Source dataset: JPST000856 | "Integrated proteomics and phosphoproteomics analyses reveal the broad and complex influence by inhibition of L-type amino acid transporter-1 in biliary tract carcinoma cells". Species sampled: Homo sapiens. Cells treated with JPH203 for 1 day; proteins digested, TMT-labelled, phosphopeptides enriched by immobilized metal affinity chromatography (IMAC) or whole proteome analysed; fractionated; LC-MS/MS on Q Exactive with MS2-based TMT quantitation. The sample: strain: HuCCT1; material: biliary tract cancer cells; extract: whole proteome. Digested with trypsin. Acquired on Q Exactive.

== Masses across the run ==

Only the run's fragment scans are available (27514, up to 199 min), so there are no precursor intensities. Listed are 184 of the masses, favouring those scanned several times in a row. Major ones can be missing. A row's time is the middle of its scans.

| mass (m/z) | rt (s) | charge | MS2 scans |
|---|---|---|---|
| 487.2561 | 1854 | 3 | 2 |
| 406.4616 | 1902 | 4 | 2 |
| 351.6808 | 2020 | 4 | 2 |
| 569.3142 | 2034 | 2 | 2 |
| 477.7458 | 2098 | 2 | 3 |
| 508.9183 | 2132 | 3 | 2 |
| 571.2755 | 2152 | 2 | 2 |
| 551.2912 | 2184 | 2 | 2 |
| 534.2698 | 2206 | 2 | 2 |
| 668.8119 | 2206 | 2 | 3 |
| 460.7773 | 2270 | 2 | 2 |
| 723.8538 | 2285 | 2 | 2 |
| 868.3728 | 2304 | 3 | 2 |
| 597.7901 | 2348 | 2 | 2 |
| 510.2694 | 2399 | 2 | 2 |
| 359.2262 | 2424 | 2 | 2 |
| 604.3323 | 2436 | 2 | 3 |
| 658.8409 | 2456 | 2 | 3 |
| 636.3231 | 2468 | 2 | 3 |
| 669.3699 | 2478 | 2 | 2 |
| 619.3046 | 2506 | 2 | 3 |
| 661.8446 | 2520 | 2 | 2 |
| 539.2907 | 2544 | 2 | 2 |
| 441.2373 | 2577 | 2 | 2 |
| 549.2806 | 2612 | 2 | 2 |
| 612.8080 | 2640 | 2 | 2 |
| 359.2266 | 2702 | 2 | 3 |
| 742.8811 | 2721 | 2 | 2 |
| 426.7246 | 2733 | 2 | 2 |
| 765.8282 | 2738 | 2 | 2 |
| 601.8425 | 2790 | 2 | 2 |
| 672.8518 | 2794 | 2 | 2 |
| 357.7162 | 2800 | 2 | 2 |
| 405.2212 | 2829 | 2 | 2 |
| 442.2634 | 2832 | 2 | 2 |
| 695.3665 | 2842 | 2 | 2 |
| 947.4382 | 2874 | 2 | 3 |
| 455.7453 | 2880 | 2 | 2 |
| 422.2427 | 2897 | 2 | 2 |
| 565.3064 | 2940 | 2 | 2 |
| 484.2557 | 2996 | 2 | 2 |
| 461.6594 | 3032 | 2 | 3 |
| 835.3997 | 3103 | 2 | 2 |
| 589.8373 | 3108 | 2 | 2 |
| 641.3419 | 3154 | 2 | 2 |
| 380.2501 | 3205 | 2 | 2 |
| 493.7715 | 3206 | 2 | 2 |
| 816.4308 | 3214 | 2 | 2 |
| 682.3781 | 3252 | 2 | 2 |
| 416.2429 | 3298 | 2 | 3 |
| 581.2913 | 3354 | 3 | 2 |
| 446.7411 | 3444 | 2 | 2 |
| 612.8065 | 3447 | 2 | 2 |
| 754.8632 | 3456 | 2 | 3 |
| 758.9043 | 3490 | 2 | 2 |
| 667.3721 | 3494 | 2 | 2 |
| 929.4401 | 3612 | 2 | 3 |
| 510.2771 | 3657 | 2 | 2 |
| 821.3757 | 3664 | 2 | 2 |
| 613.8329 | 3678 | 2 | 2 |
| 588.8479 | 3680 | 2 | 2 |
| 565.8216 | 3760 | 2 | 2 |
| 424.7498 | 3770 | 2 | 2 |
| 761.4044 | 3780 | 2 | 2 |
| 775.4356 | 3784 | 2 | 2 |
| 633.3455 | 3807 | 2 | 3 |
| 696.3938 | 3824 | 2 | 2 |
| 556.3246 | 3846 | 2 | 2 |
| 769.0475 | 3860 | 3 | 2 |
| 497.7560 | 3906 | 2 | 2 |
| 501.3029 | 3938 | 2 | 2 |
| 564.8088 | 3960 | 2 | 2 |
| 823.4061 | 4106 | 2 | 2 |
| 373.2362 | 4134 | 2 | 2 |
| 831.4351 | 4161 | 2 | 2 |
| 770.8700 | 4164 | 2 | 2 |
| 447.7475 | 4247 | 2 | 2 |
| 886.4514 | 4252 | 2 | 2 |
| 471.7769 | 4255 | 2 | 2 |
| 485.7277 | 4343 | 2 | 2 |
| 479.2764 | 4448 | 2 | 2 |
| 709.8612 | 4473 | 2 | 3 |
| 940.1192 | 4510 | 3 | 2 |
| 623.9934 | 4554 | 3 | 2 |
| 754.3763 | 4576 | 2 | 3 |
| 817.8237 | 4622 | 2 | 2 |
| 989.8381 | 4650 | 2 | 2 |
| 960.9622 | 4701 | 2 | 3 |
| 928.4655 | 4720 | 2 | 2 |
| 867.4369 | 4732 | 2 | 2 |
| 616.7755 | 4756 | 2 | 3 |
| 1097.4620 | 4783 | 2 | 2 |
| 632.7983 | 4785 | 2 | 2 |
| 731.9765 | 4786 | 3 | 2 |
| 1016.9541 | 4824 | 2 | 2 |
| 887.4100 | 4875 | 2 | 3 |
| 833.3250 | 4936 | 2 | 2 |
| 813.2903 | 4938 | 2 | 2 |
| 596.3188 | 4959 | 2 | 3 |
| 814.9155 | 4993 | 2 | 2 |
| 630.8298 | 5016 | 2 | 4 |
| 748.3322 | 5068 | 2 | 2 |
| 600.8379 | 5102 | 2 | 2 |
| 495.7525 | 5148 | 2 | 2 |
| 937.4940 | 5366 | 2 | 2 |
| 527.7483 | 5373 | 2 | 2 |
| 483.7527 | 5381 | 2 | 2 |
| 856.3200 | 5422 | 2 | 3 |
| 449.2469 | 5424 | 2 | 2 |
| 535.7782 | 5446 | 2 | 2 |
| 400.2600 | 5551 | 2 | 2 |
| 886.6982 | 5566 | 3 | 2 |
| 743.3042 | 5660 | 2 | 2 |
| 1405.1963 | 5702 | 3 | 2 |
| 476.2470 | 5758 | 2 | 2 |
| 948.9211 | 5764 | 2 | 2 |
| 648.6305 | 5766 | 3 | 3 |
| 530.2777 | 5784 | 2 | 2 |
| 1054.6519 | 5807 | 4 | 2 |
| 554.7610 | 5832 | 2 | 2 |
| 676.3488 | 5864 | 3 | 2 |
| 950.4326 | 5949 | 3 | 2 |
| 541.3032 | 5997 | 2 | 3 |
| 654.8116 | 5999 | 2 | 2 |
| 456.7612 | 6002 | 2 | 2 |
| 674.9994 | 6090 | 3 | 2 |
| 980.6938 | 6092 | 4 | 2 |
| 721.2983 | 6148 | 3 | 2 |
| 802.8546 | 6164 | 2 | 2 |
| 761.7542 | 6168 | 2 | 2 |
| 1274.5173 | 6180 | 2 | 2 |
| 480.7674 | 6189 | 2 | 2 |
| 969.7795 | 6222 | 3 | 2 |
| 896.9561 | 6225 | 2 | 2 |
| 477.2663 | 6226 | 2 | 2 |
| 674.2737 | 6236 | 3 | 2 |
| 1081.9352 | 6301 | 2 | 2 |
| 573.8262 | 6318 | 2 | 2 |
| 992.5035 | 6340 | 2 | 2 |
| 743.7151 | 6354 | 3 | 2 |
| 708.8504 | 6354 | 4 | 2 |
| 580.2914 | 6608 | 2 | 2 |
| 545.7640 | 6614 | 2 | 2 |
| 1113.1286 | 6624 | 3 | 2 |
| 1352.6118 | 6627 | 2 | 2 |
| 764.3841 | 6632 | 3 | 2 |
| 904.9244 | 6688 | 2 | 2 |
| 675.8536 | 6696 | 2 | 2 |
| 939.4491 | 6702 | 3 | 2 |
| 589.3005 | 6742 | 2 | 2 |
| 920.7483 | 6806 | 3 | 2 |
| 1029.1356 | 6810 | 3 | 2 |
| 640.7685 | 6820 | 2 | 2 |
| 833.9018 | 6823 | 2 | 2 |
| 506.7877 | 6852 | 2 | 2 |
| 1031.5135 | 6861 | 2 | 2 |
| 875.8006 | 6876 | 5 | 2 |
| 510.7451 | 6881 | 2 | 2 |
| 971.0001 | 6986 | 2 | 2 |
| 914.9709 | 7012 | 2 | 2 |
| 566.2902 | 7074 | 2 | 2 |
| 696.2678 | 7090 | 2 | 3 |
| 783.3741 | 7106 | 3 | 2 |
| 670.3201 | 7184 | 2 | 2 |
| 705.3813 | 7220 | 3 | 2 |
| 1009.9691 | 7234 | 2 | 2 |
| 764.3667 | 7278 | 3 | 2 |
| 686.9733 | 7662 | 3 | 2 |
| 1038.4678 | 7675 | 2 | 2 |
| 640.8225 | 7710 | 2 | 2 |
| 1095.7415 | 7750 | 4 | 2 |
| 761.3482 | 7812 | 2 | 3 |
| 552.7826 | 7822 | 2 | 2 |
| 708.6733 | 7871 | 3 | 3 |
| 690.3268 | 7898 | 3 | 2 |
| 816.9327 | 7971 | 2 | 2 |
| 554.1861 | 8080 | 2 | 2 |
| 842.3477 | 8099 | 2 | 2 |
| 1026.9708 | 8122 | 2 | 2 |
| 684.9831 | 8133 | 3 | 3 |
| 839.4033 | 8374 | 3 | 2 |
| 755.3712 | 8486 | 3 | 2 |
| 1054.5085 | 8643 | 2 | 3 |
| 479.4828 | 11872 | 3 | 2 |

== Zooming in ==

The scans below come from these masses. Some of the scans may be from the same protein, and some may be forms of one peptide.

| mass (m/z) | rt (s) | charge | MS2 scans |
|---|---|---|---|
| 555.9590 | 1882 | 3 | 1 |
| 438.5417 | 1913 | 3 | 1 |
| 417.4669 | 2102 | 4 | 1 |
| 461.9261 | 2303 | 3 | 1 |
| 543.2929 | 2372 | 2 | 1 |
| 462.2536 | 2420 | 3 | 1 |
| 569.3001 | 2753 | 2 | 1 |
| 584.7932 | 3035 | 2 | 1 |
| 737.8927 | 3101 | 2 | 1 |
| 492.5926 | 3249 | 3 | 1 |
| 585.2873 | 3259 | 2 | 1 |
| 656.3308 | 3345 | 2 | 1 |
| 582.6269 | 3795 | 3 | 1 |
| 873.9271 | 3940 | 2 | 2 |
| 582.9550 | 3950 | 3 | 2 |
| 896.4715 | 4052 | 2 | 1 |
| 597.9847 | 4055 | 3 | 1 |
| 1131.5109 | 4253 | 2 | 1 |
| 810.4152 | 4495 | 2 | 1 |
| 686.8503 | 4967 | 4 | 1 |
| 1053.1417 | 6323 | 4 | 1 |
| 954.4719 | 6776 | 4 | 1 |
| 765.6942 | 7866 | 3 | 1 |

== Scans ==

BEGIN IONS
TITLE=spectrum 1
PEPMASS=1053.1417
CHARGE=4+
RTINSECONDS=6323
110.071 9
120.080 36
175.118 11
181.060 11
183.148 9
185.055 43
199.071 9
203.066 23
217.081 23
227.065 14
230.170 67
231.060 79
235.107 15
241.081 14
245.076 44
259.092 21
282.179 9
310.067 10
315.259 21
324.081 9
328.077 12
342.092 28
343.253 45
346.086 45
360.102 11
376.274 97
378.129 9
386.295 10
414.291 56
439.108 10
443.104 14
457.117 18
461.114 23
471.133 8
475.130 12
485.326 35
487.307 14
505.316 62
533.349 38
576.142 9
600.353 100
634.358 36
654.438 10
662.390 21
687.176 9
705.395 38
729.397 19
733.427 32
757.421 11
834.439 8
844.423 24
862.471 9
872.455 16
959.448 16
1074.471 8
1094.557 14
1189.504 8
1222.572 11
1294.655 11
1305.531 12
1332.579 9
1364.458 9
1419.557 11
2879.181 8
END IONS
Ion assignments: nothing assigned
Putative peptide: no confident match

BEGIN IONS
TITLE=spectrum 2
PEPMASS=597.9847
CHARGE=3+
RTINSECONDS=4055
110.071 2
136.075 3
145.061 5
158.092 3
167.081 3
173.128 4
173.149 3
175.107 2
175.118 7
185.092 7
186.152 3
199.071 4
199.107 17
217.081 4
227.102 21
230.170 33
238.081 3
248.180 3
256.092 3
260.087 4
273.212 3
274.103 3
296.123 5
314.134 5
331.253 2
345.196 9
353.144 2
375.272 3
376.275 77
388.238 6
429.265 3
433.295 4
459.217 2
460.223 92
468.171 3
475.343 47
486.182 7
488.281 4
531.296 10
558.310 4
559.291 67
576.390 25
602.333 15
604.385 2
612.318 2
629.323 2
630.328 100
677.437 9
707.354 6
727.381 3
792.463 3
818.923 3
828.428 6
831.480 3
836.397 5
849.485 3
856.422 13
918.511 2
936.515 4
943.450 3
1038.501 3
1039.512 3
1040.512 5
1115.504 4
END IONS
Ion assignments: 630.328 is b(4); 460.223 is b(2); 376.275 is y(1); 559.291 is b(3); 475.343 is y(2); 230.170 is intact tag; 576.390 is y(3); 227.102 is internal PE; 199.107 is internal PE-CO; 602.333 is a(4); 856.422 is b(6); 531.296 is a(3); 677.437 is y(4); 345.196 is b(1); 486.182 is internal PESGD; 828.428 is a(6); 145.061 is internal SG; 314.134 is internal PES; 296.123 is internal PES-H2O; 199.071 is internal ES-H2O; 936.515 is y(7); 260.087 is internal SGD; 217.081 is internal ES; 1115.504 is b(9); 256.092 is internal ESG-H2O; 727.381 is b(5); 831.480 is y(6)-H2O; 792.463 is y(5); 849.485 is y(6); 943.450 is b(7); 274.103 is internal ESG; 918.511 is y(7)-H2O; 612.318 is b(4)-H2O
Putative peptide: [+229.1629]-DDVAPESGDTTVK[+229.1629] (99%)

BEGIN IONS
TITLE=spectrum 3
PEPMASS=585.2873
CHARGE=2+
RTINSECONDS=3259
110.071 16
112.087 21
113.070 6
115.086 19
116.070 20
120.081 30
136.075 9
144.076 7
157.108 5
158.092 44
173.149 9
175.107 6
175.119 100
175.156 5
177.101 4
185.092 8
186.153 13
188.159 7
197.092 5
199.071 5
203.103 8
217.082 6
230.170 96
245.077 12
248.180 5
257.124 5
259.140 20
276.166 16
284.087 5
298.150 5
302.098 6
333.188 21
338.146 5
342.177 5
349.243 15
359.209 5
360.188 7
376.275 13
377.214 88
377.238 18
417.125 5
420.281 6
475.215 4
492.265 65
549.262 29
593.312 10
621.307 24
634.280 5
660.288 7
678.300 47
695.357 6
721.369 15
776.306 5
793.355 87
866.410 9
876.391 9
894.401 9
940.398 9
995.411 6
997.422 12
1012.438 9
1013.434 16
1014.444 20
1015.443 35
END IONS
Ion assignments: 175.119 is y(1); 230.170 is intact tag; 377.214 is y(3); 793.355 is b(5); 492.265 is b(2); 678.300 is y(6); 158.092 is y(1)-NH3; 120.081 is immonium F; 549.262 is y(5); 621.307 is b(3); 112.087 is immonium R-NH3; 259.140 is y(2)-NH3; 377.238 is b(1); 276.166 is y(2); 349.243 is a(1); 245.077 is internal DQ[+0.9840]; 593.312 is a(3); 866.410 is a(6); 876.391 is b(6)-H2O; 894.401 is b(6); 203.103 is internal TT; 185.092 is internal TT-H2O; 360.188 is y(3)-NH3; 660.288 is y(6)-H2O; 302.098 is internal DQ[+0.9840]G; 217.082 is internal DT; 175.107 is internal TT-CO; 417.125 is internal DQ[+0.9840]GD; 776.306 is y(7)-NH3; 199.071 is internal DT-H2O; 157.108 is y(1)-H2O; 475.215 is y(4)-NH3
Putative peptide: [+229.1629]-FDQ[+0.9840]GDTTR (99%)

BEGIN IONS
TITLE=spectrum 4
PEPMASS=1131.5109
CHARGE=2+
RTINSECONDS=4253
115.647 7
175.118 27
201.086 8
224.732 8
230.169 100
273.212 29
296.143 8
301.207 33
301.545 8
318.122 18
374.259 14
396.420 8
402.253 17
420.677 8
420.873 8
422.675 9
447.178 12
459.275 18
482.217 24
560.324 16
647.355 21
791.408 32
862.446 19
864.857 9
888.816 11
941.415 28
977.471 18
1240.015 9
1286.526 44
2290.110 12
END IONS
Ion assignments: 230.169 is intact tag; 1286.526 is y(11); 301.207 is b(1); 791.408 is b(7); 273.212 is a(1); 941.415 is y(8); 175.118 is y(1); 482.217 is y(3); 647.355 is b(5); 862.446 is b(8); 459.275 is b(3); 318.122 is y(2)-NH3; 402.253 is b(2); 560.324 is b(4); 374.259 is a(2); 201.086 is internal AE
Putative peptide: [+229.1629]-ATGTSSGANSEESTAAEFC[+57.0215]R (99%)

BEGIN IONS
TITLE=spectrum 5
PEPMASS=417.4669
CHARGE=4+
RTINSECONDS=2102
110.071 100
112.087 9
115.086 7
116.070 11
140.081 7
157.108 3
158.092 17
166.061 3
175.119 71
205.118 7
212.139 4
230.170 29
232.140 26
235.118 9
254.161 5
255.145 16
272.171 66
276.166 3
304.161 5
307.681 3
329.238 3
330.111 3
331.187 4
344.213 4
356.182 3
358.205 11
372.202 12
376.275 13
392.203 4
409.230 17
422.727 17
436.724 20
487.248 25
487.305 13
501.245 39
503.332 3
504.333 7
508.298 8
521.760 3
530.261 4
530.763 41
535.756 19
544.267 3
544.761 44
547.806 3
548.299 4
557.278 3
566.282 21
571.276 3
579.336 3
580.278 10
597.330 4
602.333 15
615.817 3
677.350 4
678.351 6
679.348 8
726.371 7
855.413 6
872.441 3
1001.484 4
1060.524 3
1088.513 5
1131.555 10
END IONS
Ion assignments: 110.071 is immonium H; 175.119 is y(1); 272.171 is y(2); 544.761 is b(7)++; 501.245 is b(6)++; 230.170 is intact tag; 436.724 is b(5)++; 535.756 is b(7)-H2O++; 409.230 is y(3); 158.092 is y(1)-NH3; 255.145 is y(2)-NH3; 372.202 is b(4)++; 580.278 is b(8)++; 235.118 is internal HP; 112.087 is immonium R-NH3; 508.298 is y(4); 205.118 is y(3)++; 726.371 is b(4)-NH3; 855.413 is b(5)-NH3; 1088.513 is b(7); 254.161 is y(2)-H2O; 392.203 is y(3)-NH3; 1001.484 is b(6); 597.330 is b(3)-NH3; 344.213 is b(1); 872.441 is b(5); 157.108 is y(1)-H2O; 571.276 is b(8)-H2O++; 1060.524 is a(7); 579.336 is y(5); 307.681 is b(3)++
Putative peptide: [+229.1629]-NRNEQ[+0.9840]ESAVHPR (99%)

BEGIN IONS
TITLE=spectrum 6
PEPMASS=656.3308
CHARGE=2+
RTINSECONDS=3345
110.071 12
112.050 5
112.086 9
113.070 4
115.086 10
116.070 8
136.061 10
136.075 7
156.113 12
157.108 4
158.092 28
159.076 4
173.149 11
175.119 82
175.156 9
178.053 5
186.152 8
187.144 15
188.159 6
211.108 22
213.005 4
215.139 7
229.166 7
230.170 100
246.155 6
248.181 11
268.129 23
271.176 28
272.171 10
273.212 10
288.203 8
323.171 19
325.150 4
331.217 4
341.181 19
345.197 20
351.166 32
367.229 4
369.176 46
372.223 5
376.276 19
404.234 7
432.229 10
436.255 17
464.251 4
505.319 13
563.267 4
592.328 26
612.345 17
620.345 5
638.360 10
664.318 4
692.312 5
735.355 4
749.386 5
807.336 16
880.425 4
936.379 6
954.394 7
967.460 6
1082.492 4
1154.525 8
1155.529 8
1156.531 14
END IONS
Ion assignments: 230.170 is intact tag; 345.197 is b(1); 376.276 is y(1); 807.336 is b(5); 505.319 is y(2); 432.229 is b(2); 404.234 is a(2); 936.379 is b(6); 967.460 is y(6); 749.386 is y(4); 620.345 is y(3); 692.312 is b(4); 563.267 is b(3); 880.425 is y(5); 664.318 is a(4)
Putative peptide: [+229.1629]-DSMEDEK[+229.1629] (90%)

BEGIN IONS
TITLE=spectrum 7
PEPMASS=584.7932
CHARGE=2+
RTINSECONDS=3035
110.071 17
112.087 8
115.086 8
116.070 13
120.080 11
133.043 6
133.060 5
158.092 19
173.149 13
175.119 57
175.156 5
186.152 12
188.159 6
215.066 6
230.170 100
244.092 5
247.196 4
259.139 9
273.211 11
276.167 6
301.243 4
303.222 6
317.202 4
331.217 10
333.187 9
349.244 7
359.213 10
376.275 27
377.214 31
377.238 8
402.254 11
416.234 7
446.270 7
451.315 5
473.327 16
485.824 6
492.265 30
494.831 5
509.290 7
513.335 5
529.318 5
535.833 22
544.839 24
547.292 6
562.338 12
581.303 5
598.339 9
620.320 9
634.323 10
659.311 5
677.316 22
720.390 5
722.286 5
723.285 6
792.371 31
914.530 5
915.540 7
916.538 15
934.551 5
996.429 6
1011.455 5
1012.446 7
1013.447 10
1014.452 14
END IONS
Compared with scan 3, the neutral mass is about 0.99 Da lighter. Recurring here: scan 3's b(1), b(2), y(1), y(2) and y(3). Moved by the same mass: that scan's b(3) to 620.320, b(5) to 792.371, y(6) to 677.316.
Ion assignments: 230.170 is intact tag; 175.119 is y(1); 377.214 is y(3); 792.371 is b(5); 492.265 is b(2); 677.316 is y(6); 158.092 is y(1)-NH3; 120.080 is immonium F; 620.320 is b(3); 259.139 is y(2)-NH3; 377.238 is b(1); 112.087 is immonium R-NH3; 349.244 is a(1); 276.167 is y(2); 659.311 is y(6)-H2O
Putative peptide: [+229.1629]-FDQGDTTR (99%)

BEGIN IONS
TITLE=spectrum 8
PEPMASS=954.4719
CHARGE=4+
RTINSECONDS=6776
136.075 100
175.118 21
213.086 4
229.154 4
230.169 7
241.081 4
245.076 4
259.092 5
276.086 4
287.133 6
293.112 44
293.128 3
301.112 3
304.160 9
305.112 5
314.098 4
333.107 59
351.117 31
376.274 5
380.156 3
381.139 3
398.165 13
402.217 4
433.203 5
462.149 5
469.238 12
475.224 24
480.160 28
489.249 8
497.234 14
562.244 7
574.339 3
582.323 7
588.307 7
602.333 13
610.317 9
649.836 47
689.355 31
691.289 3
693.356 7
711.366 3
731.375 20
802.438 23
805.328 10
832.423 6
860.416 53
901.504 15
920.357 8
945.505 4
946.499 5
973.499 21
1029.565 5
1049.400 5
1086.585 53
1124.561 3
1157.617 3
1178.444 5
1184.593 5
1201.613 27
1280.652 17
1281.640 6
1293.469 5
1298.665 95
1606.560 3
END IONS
Ion assignments: 136.075 is immonium Y; 1298.665 is y(12); 1086.585 is y(10); 649.836 is y(12)++; 293.112 is internal YE; 689.355 is y(6); 1201.613 is y(11); 475.224 is y(4); 802.438 is y(7); 175.118 is y(1); 1280.652 is y(12)-H2O; 901.504 is y(8); 497.234 is internal PDGQV; 398.165 is internal PDGQ; 610.317 is internal PDGQVI; 304.160 is y(2); 588.307 is y(5); 230.169 is intact tag; 287.133 is y(2)-NH3; 1281.640 is y(12)-NH3; 1184.593 is y(11)-NH3; 1029.565 is y(9); 213.086 is internal PD; 574.339 is internal EK[+229.1629]S; 301.112 is internal DGQ
Putative peptide: [+229.1629]-EQEM[+15.9949]ATAASSSSLEK[+229.1629]SYELPDGQVITIGNER (90%)

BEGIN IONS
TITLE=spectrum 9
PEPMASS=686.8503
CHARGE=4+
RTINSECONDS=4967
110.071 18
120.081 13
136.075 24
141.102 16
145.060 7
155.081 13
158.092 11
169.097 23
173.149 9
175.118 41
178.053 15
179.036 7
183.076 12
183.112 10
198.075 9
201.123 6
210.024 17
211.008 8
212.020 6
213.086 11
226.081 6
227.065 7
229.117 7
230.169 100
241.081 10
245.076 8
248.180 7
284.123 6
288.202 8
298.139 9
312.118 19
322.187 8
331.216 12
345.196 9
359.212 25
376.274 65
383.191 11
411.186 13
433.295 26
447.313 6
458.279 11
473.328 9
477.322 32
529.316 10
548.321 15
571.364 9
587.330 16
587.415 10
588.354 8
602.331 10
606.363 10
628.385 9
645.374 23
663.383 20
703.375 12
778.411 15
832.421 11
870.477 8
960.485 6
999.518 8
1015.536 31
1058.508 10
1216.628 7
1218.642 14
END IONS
Ion assignments: nothing assigned
Putative peptide: no peptide assigned

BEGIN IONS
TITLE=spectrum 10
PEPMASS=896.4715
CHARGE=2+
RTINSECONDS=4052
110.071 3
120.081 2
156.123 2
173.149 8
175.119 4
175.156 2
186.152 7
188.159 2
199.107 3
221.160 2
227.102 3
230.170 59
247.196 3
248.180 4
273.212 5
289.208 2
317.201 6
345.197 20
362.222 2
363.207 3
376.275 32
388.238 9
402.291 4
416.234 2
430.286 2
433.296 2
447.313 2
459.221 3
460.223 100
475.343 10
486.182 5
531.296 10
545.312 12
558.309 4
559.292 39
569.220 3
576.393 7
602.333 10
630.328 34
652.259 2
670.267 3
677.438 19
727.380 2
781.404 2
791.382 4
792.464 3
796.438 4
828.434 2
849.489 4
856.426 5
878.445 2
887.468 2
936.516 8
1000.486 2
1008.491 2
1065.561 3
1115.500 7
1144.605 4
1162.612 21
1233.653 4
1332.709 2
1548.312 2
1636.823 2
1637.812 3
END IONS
The same neutral mass as scan 2, at another charge and at about the same time. The peaks in common include scan 2's b(9), y(1), y(2), y(3), y(4), y(5), y(6) and y(7).
Ion assignments: 460.223 is b(2); 230.170 is intact tag; 559.292 is b(3); 630.328 is b(4); 376.275 is y(1); 1162.612 is y(9); 345.197 is b(1); 677.438 is y(4); 531.296 is a(3); 602.333 is a(4); 475.343 is y(2); 936.516 is y(7); 1115.500 is b(9); 576.393 is y(3); 317.201 is a(1); 856.426 is b(6); 486.182 is internal PESGD; 849.489 is y(6); 1144.605 is y(9)-H2O; 1233.653 is y(10); 792.464 is y(5); 227.102 is internal PE; 199.107 is internal PE-CO; 1065.561 is y(8); 727.380 is b(5); 828.434 is a(6); 1332.709 is y(11); 887.468 is prec-H2O++
Putative peptide: [+229.1629]-DDVAPESGDTTVK[+229.1629] (99%)

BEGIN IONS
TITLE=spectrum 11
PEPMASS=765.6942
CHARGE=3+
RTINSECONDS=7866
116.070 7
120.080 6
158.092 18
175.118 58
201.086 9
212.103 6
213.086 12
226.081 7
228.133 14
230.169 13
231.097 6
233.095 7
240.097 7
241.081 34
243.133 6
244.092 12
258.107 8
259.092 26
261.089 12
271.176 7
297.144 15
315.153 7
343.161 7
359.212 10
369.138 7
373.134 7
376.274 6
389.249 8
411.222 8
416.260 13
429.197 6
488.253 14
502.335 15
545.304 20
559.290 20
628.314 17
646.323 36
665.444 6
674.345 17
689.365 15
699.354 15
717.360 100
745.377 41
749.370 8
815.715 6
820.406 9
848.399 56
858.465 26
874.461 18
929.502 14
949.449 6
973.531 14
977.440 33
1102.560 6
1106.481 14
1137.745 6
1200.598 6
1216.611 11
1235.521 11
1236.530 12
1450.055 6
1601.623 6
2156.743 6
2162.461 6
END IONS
Ion assignments: 717.360 is b(5); 175.118 is y(1); 848.399 is b(6); 745.377 is y(6); 646.323 is b(4); 241.081 is internal EE-H2O; 977.440 is b(7); 858.465 is y(7); 259.092 is internal EE; 545.304 is y(4); 559.290 is b(3); 158.092 is y(1)-NH3; 628.314 is b(4)-H2O; 674.345 is y(5); 689.365 is a(5); 699.354 is b(5)-H2O; 1106.481 is b(8); 929.502 is y(8); 488.253 is b(2); 230.169 is intact tag; 416.260 is y(3); 261.089 is internal ME; 1236.530 is b(9) isotope; 1235.521 is b(9); 359.212 is b(1); 201.086 is internal EA; 820.406 is a(6); 258.107 is internal EQ; 233.095 is internal ME-CO; 271.176 is y(2)-NH3; 240.097 is internal EQ-H2O; 949.449 is a(7); 231.097 is internal EE-CO
Putative peptide: [+229.1629]-EEASAMEEEMALAEEQLR (99%)

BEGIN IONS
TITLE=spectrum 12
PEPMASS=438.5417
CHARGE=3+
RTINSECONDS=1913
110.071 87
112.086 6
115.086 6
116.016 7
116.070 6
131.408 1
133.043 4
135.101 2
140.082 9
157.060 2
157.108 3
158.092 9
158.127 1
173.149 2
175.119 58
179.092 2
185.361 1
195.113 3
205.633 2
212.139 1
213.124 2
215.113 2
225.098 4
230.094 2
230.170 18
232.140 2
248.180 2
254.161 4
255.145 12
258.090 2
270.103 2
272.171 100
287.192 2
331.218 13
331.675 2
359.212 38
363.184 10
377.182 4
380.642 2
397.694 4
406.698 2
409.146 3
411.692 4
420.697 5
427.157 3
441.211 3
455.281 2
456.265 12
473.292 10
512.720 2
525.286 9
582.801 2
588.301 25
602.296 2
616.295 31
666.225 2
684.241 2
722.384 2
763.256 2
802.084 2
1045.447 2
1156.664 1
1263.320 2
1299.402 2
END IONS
Ion assignments: 272.171 is y(2); 110.071 is immonium H; 175.119 is y(1); 359.212 is b(1); 616.295 is b(3); 588.301 is a(3); 230.170 is intact tag; 331.218 is a(1); 255.145 is y(2)-NH3; 456.265 is b(2); 158.092 is y(1)-NH3; 112.086 is immonium R-NH3; 420.697 is b(5)++; 225.098 is internal HS; 411.692 is b(5)-H2O++; 133.043 is immonium C(cam); 254.161 is y(2)-H2O; 377.182 is b(4)++; 427.157 is internal HSSD; 157.108 is y(1)-H2O; 512.720 is b(7)-H2O++; 230.094 is internal PC[+57.0215]-CO; 258.090 is internal PC[+57.0215]; 684.241 is internal PC[+57.0215]HSSD
Putative peptide: [+229.1629]-EPC[+57.0215]HSSDPR (85%) / other (15%)

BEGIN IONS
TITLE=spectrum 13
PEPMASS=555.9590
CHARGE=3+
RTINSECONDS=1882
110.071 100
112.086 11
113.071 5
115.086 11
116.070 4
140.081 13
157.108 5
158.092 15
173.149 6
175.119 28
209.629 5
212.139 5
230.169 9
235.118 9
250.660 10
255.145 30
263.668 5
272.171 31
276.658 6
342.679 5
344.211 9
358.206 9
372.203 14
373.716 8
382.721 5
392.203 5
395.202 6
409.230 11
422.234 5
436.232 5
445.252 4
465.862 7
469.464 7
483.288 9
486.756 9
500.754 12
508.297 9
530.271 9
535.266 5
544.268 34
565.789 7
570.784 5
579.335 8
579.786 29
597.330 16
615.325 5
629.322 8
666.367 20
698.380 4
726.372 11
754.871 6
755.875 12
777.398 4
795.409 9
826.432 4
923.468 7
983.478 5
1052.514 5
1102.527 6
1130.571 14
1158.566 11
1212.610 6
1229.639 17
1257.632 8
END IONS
Against scan 5, the neutral mass is about 0.98 Da lighter. Recurring here: scan 5's b(1), b(4)++, y(1), y(2), y(3), y(4) and y(5). Moved by the same mass, divided by the ion's charge: that scan's b(5)++ to 436.232, b(6)++ to 500.754, b(7)++ to 544.268, b(8)++ to 579.786.
Ion assignments: 110.071 is immonium H; 544.268 is b(7)++; 272.171 is y(2); 255.145 is y(2)-NH3; 579.786 is b(8)++; 175.119 is y(1); 666.367 is y(6); 1229.639 is a(9); 597.330 is b(3)-NH3; 158.092 is y(1)-NH3; 1130.571 is a(8); 372.203 is b(4)++; 500.754 is b(6)++; 726.372 is b(4)-NH3; 112.086 is immonium R-NH3; 1158.566 is b(8); 409.230 is y(3); 250.660 is b(2)++; 230.169 is intact tag; 508.297 is y(4); 795.409 is y(7); 235.118 is internal HP; 483.288 is b(2)-NH3; 344.211 is b(1); 629.322 is b(9)++; 579.335 is y(5); 1257.632 is b(9); 923.468 is y(8); 395.202 is internal SAVH; 983.478 is b(6)-NH3; 570.784 is b(8)-H2O++; 392.203 is y(3)-NH3; 436.232 is b(5)++; 535.266 is b(7)-H2O++; 1052.514 is y(9); 157.108 is y(1)-H2O; 777.398 is y(7)-H2O
Putative peptide: [+229.1629]-NRNEQESAVHPR (99%)

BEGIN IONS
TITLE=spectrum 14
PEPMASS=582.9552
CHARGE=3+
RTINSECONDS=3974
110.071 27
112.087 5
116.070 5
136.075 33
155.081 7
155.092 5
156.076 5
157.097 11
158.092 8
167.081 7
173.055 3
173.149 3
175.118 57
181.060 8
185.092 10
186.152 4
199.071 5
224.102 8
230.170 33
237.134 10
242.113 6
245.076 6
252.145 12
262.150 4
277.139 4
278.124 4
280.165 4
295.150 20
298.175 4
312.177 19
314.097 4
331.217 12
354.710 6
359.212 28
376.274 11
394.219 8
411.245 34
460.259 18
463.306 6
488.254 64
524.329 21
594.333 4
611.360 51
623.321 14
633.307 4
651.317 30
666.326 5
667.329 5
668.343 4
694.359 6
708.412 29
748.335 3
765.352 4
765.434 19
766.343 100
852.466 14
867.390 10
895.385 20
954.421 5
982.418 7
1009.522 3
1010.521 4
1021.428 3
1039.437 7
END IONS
Ion assignments: 766.343 is b(4); 488.254 is b(2); 175.118 is y(1); 611.360 is y(5); 411.245 is y(3); 230.170 is intact tag; 136.075 is immonium Y; 651.317 is b(3); 708.412 is y(6); 359.212 is b(1); 110.071 is immonium H; 524.329 is y(4); 295.150 is y(2)-NH3; 895.385 is b(5); 765.434 is y(7); 312.177 is y(2); 460.259 is a(2); 623.321 is a(3); 852.466 is y(8); 331.217 is a(1); 157.097 is internal PS-CO; 867.390 is a(5); 237.134 is internal VH; 185.092 is internal PS; 158.092 is y(1)-NH3; 224.102 is internal SGP-H2O; 394.219 is y(3)-NH3; 982.418 is b(6); 1039.437 is b(7); 155.081 is internal GP; 167.081 is internal PS-H2O; 242.113 is internal SGP; 245.076 is internal DE; 354.710 is y(6)++; 954.421 is a(6); 112.087 is immonium R-NH3; 280.165 is internal PSI-H2O; 633.307 is b(3)-H2O; 298.175 is internal PSI; 594.333 is y(5)-NH3; 1021.428 is b(7)-H2O; 748.335 is b(4)-H2O
Putative peptide: [+229.1629]-Q[+0.9840]EYDESGPSIVHR (99%)

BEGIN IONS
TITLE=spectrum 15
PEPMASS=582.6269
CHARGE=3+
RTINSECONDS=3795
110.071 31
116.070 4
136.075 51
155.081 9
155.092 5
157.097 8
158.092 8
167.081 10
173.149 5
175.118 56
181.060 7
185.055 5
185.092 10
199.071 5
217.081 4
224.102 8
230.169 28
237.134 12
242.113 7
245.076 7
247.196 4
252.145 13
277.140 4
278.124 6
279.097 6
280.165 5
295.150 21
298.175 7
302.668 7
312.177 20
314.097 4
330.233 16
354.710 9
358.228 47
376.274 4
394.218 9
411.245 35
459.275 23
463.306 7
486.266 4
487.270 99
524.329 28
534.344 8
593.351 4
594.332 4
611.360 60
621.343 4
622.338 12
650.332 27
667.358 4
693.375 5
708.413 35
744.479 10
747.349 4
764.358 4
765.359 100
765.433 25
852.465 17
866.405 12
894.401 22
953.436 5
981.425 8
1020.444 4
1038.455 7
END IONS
Against scan 14, this peptide measures about 0.98 Da lighter. Recurring here: that scan's y(2), y(3), y(4), y(5), y(6), y(6)++, y(7) and y(8). Shifted by that mass: that scan's b(1) to 358.228, b(2) to 487.270, b(3) to 650.332, b(4) to 765.359, b(5) to 894.401.
Ion assignments: 765.359 is b(4); 487.270 is b(2); 611.360 is y(5); 175.118 is y(1); 136.075 is immonium Y; 358.228 is b(1); 411.245 is y(3); 708.413 is y(6); 110.071 is immonium H; 230.169 is intact tag; 524.329 is y(4); 650.332 is b(3); 765.433 is y(7); 459.275 is a(2); 894.401 is b(5); 295.150 is y(2)-NH3; 312.177 is y(2); 852.465 is y(8); 330.233 is a(1); 622.338 is a(3); 866.405 is a(5); 237.134 is internal VH; 185.092 is internal PS; 167.081 is internal PS-H2O; 354.710 is y(6)++; 155.081 is internal GP; 394.218 is y(3)-NH3; 157.097 is internal PS-CO; 158.092 is y(1)-NH3; 981.425 is b(6); 224.102 is internal SGP-H2O; 1038.455 is b(7); 242.113 is internal SGP; 245.076 is internal DE; 298.175 is internal PSI; 279.097 is internal YD; 280.165 is internal PSI-H2O; 199.071 is internal ES-H2O; 953.436 is a(6); 593.351 is y(5)-H2O; 747.349 is b(4)-H2O; 594.332 is y(5)-NH3; 1020.444 is b(7)-H2O; 217.081 is internal ES
Putative peptide: [+229.1629]-QEYDESGPSIVHR (99%)

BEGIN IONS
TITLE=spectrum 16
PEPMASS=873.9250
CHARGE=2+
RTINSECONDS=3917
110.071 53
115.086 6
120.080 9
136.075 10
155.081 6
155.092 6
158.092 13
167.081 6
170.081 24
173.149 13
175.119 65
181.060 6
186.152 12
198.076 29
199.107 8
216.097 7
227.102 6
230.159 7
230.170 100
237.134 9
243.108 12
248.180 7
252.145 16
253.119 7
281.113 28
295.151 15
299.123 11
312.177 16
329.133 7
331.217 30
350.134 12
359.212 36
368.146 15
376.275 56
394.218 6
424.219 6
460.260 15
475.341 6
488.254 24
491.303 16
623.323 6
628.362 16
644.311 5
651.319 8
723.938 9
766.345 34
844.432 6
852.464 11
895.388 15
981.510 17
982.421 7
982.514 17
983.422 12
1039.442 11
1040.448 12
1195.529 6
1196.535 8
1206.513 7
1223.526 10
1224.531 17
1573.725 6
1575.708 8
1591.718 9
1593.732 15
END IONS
The same neutral mass as scan 14, in a different charge state. Shared peaks include that scan's b(3), b(4), b(5), b(6), b(7), y(1), y(2) and y(8).
Ion assignments: 230.170 is intact tag; 175.119 is y(1); 110.071 is immonium H; 359.212 is b(1); 766.345 is b(4); 331.217 is a(1); 488.254 is b(2); 982.514 is y(9) isotope; 981.510 is y(9); 312.177 is y(2); 460.260 is a(2); 295.151 is y(2)-NH3; 895.388 is b(5); 158.092 is y(1)-NH3; 1040.448 is b(7) isotope; 1039.442 is b(7); 852.464 is y(8); 136.075 is immonium Y; 1223.526 is b(9); 237.134 is internal VH; 651.319 is b(3); 1196.535 is a(9) isotope; 982.421 is b(6); 394.218 is y(3)-NH3; 623.323 is a(3); 1195.529 is a(9); 155.081 is internal GP
Putative peptide: [+229.1629]-Q[+0.9840]EYDESGPSIVHR (99%)

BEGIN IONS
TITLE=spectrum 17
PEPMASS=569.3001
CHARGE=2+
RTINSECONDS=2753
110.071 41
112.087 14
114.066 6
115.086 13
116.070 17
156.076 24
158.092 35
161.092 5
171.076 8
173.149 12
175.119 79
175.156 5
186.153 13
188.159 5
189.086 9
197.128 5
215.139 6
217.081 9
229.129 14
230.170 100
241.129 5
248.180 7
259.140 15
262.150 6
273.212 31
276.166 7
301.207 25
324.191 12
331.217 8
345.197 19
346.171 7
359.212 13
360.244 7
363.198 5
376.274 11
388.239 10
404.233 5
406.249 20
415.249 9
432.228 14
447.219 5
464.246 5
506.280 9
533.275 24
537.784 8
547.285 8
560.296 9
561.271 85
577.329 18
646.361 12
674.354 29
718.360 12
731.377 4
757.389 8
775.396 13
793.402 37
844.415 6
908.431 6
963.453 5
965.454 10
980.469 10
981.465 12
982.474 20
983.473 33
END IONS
Ion assignments: 230.170 is intact tag; 561.271 is b(3); 175.119 is y(1); 793.402 is y(7); 158.092 is y(1)-NH3; 674.354 is b(4); 533.275 is a(3); 345.197 is b(1); 577.329 is y(5); 259.140 is y(2)-NH3; 112.087 is immonium R-NH3; 432.228 is b(2); 775.396 is b(5); 646.361 is a(4); 189.086 is internal TS; 217.081 is internal SE; 560.296 is prec-H2O++; 757.389 is b(5)-H2O; 171.076 is internal TS-H2O; 276.166 is y(2); 346.171 is y(3)-NH3; 844.415 is b(6)-H2O; 215.139 is internal IT; 363.198 is y(3); 464.246 is y(4); 197.128 is internal IT-H2O; 447.219 is y(4)-NH3; 404.233 is a(2); 161.092 is internal TS-CO
Putative peptide: [+229.1629]-DSEITSTR (99%)

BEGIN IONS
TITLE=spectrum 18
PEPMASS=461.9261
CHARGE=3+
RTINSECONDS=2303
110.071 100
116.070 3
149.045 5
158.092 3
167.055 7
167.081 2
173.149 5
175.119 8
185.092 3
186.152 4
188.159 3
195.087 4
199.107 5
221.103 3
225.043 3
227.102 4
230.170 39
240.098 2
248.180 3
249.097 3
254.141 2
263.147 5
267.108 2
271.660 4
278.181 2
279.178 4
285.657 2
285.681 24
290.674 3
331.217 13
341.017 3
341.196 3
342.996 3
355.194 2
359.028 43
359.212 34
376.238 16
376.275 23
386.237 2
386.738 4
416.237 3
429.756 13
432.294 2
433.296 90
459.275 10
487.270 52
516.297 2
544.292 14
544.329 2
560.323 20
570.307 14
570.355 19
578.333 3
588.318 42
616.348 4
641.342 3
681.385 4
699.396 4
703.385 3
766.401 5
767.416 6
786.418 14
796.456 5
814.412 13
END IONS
Ion assignments: 110.071 is immonium H; 433.296 is y(2); 487.270 is b(2); 588.318 is b(3); 230.170 is intact tag; 359.212 is b(1); 285.681 is y(3)++; 376.275 is y(1); 560.323 is a(3); 570.355 is y(3); 786.418 is a(5); 570.307 is b(3)-H2O; 814.412 is b(5); 331.217 is a(1); 459.275 is a(2); 199.107 is internal TP; 796.456 is y(5); 195.087 is internal HG; 699.396 is y(4); 681.385 is y(4)-H2O; 227.102 is internal PE; 249.097 is internal EH-H2O; 341.196 is y(4)-H2O++; 267.108 is internal EH
Putative peptide: [+229.1629]-EQTPEHGK[+229.1629] (99%)

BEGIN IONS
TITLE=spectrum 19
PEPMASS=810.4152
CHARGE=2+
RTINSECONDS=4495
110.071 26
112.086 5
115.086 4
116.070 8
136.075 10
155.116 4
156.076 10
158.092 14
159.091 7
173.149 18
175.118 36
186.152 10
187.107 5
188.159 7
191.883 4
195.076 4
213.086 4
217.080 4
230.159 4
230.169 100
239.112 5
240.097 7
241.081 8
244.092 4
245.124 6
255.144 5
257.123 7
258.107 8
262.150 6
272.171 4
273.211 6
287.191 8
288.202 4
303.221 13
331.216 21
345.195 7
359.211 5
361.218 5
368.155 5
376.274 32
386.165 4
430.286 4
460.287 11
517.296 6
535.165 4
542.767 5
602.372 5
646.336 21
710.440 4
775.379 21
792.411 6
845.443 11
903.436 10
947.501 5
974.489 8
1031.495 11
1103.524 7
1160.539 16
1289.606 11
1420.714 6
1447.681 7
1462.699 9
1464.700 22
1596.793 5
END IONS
Ion assignments: 230.169 is intact tag; 175.118 is y(1); 331.216 is b(1); 646.336 is b(3); 775.379 is b(4); 1160.539 is b(7); 158.092 is y(1)-NH3; 303.221 is a(1); 1031.495 is b(6); 845.443 is y(7); 1289.606 is y(10); 460.287 is y(4); 903.436 is b(5); 974.489 is y(8); 159.091 is immonium W; 1103.524 is y(9); 262.150 is y(2); 245.124 is y(2)-NH3; 517.296 is b(2); 361.218 is y(3); 112.086 is immonium R-NH3; 386.165 is internal Q[+0.9840]QQ
Putative peptide: [+229.1629]-TWEQ[+0.9840]QQEVVSR (99%)

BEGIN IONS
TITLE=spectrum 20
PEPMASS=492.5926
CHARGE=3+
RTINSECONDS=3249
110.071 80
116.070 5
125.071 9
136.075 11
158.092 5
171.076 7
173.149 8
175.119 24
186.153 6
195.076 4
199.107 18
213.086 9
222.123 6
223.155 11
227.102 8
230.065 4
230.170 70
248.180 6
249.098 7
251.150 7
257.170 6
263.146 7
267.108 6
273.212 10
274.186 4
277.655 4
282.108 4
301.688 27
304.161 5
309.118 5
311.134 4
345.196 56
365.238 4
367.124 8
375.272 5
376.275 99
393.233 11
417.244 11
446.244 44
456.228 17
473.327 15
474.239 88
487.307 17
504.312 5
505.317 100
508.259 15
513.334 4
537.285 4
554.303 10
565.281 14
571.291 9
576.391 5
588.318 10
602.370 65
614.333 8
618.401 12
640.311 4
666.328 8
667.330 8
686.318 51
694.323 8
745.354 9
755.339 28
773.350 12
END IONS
Ion assignments: 505.317 is y(2); 376.275 is y(1); 474.239 is b(2); 230.170 is intact tag; 602.370 is y(3); 345.196 is b(1); 686.318 is b(4); 446.244 is a(2); 755.339 is b(5)-H2O; 301.688 is y(3)++; 199.107 is internal TP; 456.228 is b(2)-H2O; 487.307 is y(2)-H2O; 773.350 is b(5); 571.291 is b(3); 213.086 is internal PN[+0.9840]; 745.354 is a(5); 227.102 is internal EP
Putative peptide: [+229.1629]-DEPN[+0.9840]STPEK[+229.1629] (99%)

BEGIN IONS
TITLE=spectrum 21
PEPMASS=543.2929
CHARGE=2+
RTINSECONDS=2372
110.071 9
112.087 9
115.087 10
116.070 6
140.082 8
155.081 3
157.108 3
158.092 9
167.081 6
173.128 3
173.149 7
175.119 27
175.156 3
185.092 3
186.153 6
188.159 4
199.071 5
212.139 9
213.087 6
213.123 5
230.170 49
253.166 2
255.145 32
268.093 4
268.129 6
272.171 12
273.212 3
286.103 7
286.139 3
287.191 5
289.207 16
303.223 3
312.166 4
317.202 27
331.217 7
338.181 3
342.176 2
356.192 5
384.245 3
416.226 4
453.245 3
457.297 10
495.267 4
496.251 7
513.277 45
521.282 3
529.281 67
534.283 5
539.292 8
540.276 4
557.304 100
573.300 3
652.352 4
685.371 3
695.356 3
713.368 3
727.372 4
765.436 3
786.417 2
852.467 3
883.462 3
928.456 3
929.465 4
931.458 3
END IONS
Ion assignments: 557.304 is y(5); 529.281 is b(3); 230.170 is intact tag; 255.145 is y(2)-NH3; 175.119 is y(1); 317.202 is b(1); 289.207 is a(1); 272.171 is y(2); 158.092 is y(1)-NH3; 112.087 is immonium R-NH3; 539.292 is y(5)-H2O; 213.087 is internal PN[+0.9840]; 167.081 is internal PS-H2O; 268.129 is internal PST-H2O; 534.283 is prec-H2O++; 356.192 is y(3)-NH3; 540.276 is y(5)-NH3; 286.139 is internal PST; 685.371 is a(5); 185.092 is internal PS; 713.368 is b(5); 695.356 is b(5)-H2O; 157.108 is y(1)-H2O
Putative peptide: [+229.1629]-SPN[+0.9840]PSTPR (99%)

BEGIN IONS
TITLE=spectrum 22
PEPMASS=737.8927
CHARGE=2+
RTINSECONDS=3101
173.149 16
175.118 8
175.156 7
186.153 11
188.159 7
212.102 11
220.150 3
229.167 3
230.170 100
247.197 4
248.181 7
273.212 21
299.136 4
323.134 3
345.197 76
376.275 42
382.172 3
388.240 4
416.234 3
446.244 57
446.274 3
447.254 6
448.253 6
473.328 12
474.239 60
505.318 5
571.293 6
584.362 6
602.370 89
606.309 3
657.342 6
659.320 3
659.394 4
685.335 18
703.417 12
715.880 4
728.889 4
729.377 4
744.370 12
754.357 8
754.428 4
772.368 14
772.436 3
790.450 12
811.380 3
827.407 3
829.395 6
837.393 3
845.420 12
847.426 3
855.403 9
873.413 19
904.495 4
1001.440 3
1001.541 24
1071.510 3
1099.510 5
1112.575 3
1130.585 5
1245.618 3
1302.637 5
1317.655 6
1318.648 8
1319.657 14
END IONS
Compared with scan 20, the neutral mass is about 0.99 Da lighter. The peaks in common include that scan's b(1), b(2), b(3), y(1), y(2) and y(3). Moved by the same mass: scan 20's b(4) to 685.335, b(5) to 772.368.
Ion assignments: 230.170 is intact tag; 602.370 is y(3); 345.197 is b(1); 474.239 is b(2); 446.244 is a(2); 376.275 is y(1); 1001.541 is y(7); 873.413 is b(6); 685.335 is b(4); 772.368 is b(5); 744.370 is a(5); 790.450 is y(5); 703.417 is y(4); 845.420 is a(6); 212.102 is internal PN; 855.403 is b(6)-H2O; 754.357 is b(5)-H2O; 657.342 is a(4); 584.362 is y(3)-H2O; 571.293 is b(3); 505.318 is y(2); 1130.585 is y(8); 1099.510 is b(8); 729.377 is prec-NH3++; 728.889 is prec-H2O++; 299.136 is internal PNS; 904.495 is y(6); 1112.575 is y(8)-H2O; 1071.510 is a(8); 772.436 is y(5)-H2O
Putative peptide: [+229.1629]-DEPNSTPEK[+229.1629] (99%)

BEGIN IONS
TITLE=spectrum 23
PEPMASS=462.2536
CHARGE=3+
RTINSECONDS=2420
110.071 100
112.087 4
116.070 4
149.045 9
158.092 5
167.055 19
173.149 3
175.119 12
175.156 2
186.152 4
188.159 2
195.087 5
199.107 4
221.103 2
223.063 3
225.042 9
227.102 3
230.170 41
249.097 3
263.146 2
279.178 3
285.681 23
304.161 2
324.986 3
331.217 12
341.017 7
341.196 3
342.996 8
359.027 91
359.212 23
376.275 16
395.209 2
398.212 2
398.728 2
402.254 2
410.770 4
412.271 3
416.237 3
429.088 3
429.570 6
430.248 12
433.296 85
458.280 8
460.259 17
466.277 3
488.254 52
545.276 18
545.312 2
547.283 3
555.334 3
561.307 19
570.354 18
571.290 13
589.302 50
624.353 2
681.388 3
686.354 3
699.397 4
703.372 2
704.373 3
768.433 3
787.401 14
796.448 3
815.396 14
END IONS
Compared with scan 18, this peptide measures about 0.98 Da heavier. Shared peaks include scan 18's b(1), y(1), y(2), y(3), y(3)++, y(4) and y(5). Shifted by that mass: scan 18's b(2) to 488.254, b(3) to 589.302, b(5) to 815.396.
Ion assignments: 110.071 is immonium H; 433.296 is y(2); 488.254 is b(2); 589.302 is b(3); 230.170 is intact tag; 285.681 is y(3)++; 359.212 is b(1); 561.307 is a(3); 570.354 is y(3); 460.259 is a(2); 376.275 is y(1); 787.401 is a(5); 815.396 is b(5); 571.290 is b(3)-H2O; 331.217 is a(1); 195.087 is internal HG; 199.107 is internal TP; 699.397 is y(4); 341.196 is y(4)-H2O++; 686.354 is b(4); 227.102 is internal PE; 796.448 is y(5); 681.388 is y(4)-H2O; 398.728 is y(5)++
Putative peptide: [+229.1629]-EQ[+0.9840]TPEHGK[+229.1629] (99%)

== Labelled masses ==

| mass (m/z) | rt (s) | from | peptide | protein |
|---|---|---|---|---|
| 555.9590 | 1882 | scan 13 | [+229.1629]-NRNEQESAVHPR | DBNL |
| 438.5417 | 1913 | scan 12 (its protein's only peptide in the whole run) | [+229.1629]-EPC[+57.0215]HSSDPR | BTD (rests on one peptide) |
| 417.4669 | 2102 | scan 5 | [+229.1629]-NRNEQ[+0.9840]ESAVHPR | DBNL |
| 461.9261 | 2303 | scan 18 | [+229.1629]-EQTPEHGK[+229.1629] | RSL1D1 |
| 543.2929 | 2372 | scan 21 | [+229.1629]-SPN[+0.9840]PSTPR | RSL1D1 |
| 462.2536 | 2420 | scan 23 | [+229.1629]-EQ[+0.9840]TPEHGK[+229.1629] | RSL1D1 |
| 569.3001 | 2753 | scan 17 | [+229.1629]-DSEITSTR | SLMAP |
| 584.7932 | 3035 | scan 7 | [+229.1629]-FDQGDTTR | F11R |
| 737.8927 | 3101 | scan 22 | [+229.1629]-DEPNSTPEK[+229.1629] | RSL1D1 |
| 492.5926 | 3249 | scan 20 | [+229.1629]-DEPN[+0.9840]STPEK[+229.1629] | RSL1D1 |
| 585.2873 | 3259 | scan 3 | [+229.1629]-FDQ[+0.9840]GDTTR | F11R |
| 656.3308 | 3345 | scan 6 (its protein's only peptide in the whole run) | [+229.1629]-DSMEDEK[+229.1629] | DDHD1 (rests on one peptide) |
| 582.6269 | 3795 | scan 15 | [+229.1629]-QEYDESGPSIVHR | ACTG1 (or a close relative) |
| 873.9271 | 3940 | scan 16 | [+229.1629]-Q[+0.9840]EYDESGPSIVHR | ACTG1 (or a close relative) |
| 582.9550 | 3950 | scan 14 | [+229.1629]-Q[+0.9840]EYDESGPSIVHR | ACTG1 (or a close relative) |
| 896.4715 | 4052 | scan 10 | [+229.1629]-DDVAPESGDTTVK[+229.1629] | RSL1D1 |
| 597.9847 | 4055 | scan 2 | [+229.1629]-DDVAPESGDTTVK[+229.1629] | RSL1D1 |
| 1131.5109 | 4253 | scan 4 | [+229.1629]-ATGTSSGANSEESTAAEFC[+57.0215]R | STIM1 |
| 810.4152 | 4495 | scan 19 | [+229.1629]-TWEQ[+0.9840]QQEVVSR | DBNL |
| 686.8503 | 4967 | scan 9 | no label | - |
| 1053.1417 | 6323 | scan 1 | no label | - |
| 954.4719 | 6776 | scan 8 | [+229.1629]-EQEM[+15.9949]ATAASSSSLEK[+229.1629]SYELPDGQVITIGNER | ACTG1 (or a close relative) |
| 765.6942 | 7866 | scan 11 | [+229.1629]-EEASAMEEEMALAEEQLR | DHX38 |

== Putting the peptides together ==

- Scans 2, 10, 18, 20, 21, 22 and 23: 4 peptides of Ribosomal L1 domain-containing protein 1 (RSL1D1, O76021). These scans cover residues 101-109, 319-331, 338-345 and 396-403 of its 490 residues.
- Scans 5, 13 and 19: 2 peptides of Drebrin-like protein (DBNL, Q9UJU6). These scans cover residues 236-258 of its 430 residues.
- Scans 8, 14, 15 and 16: 2 peptides of Actin, cytoplasmic 2 (ACTG1, P63261). These scans cover residues 224-254 and 360-372 of its 375 residues. Each could also come from a close relative.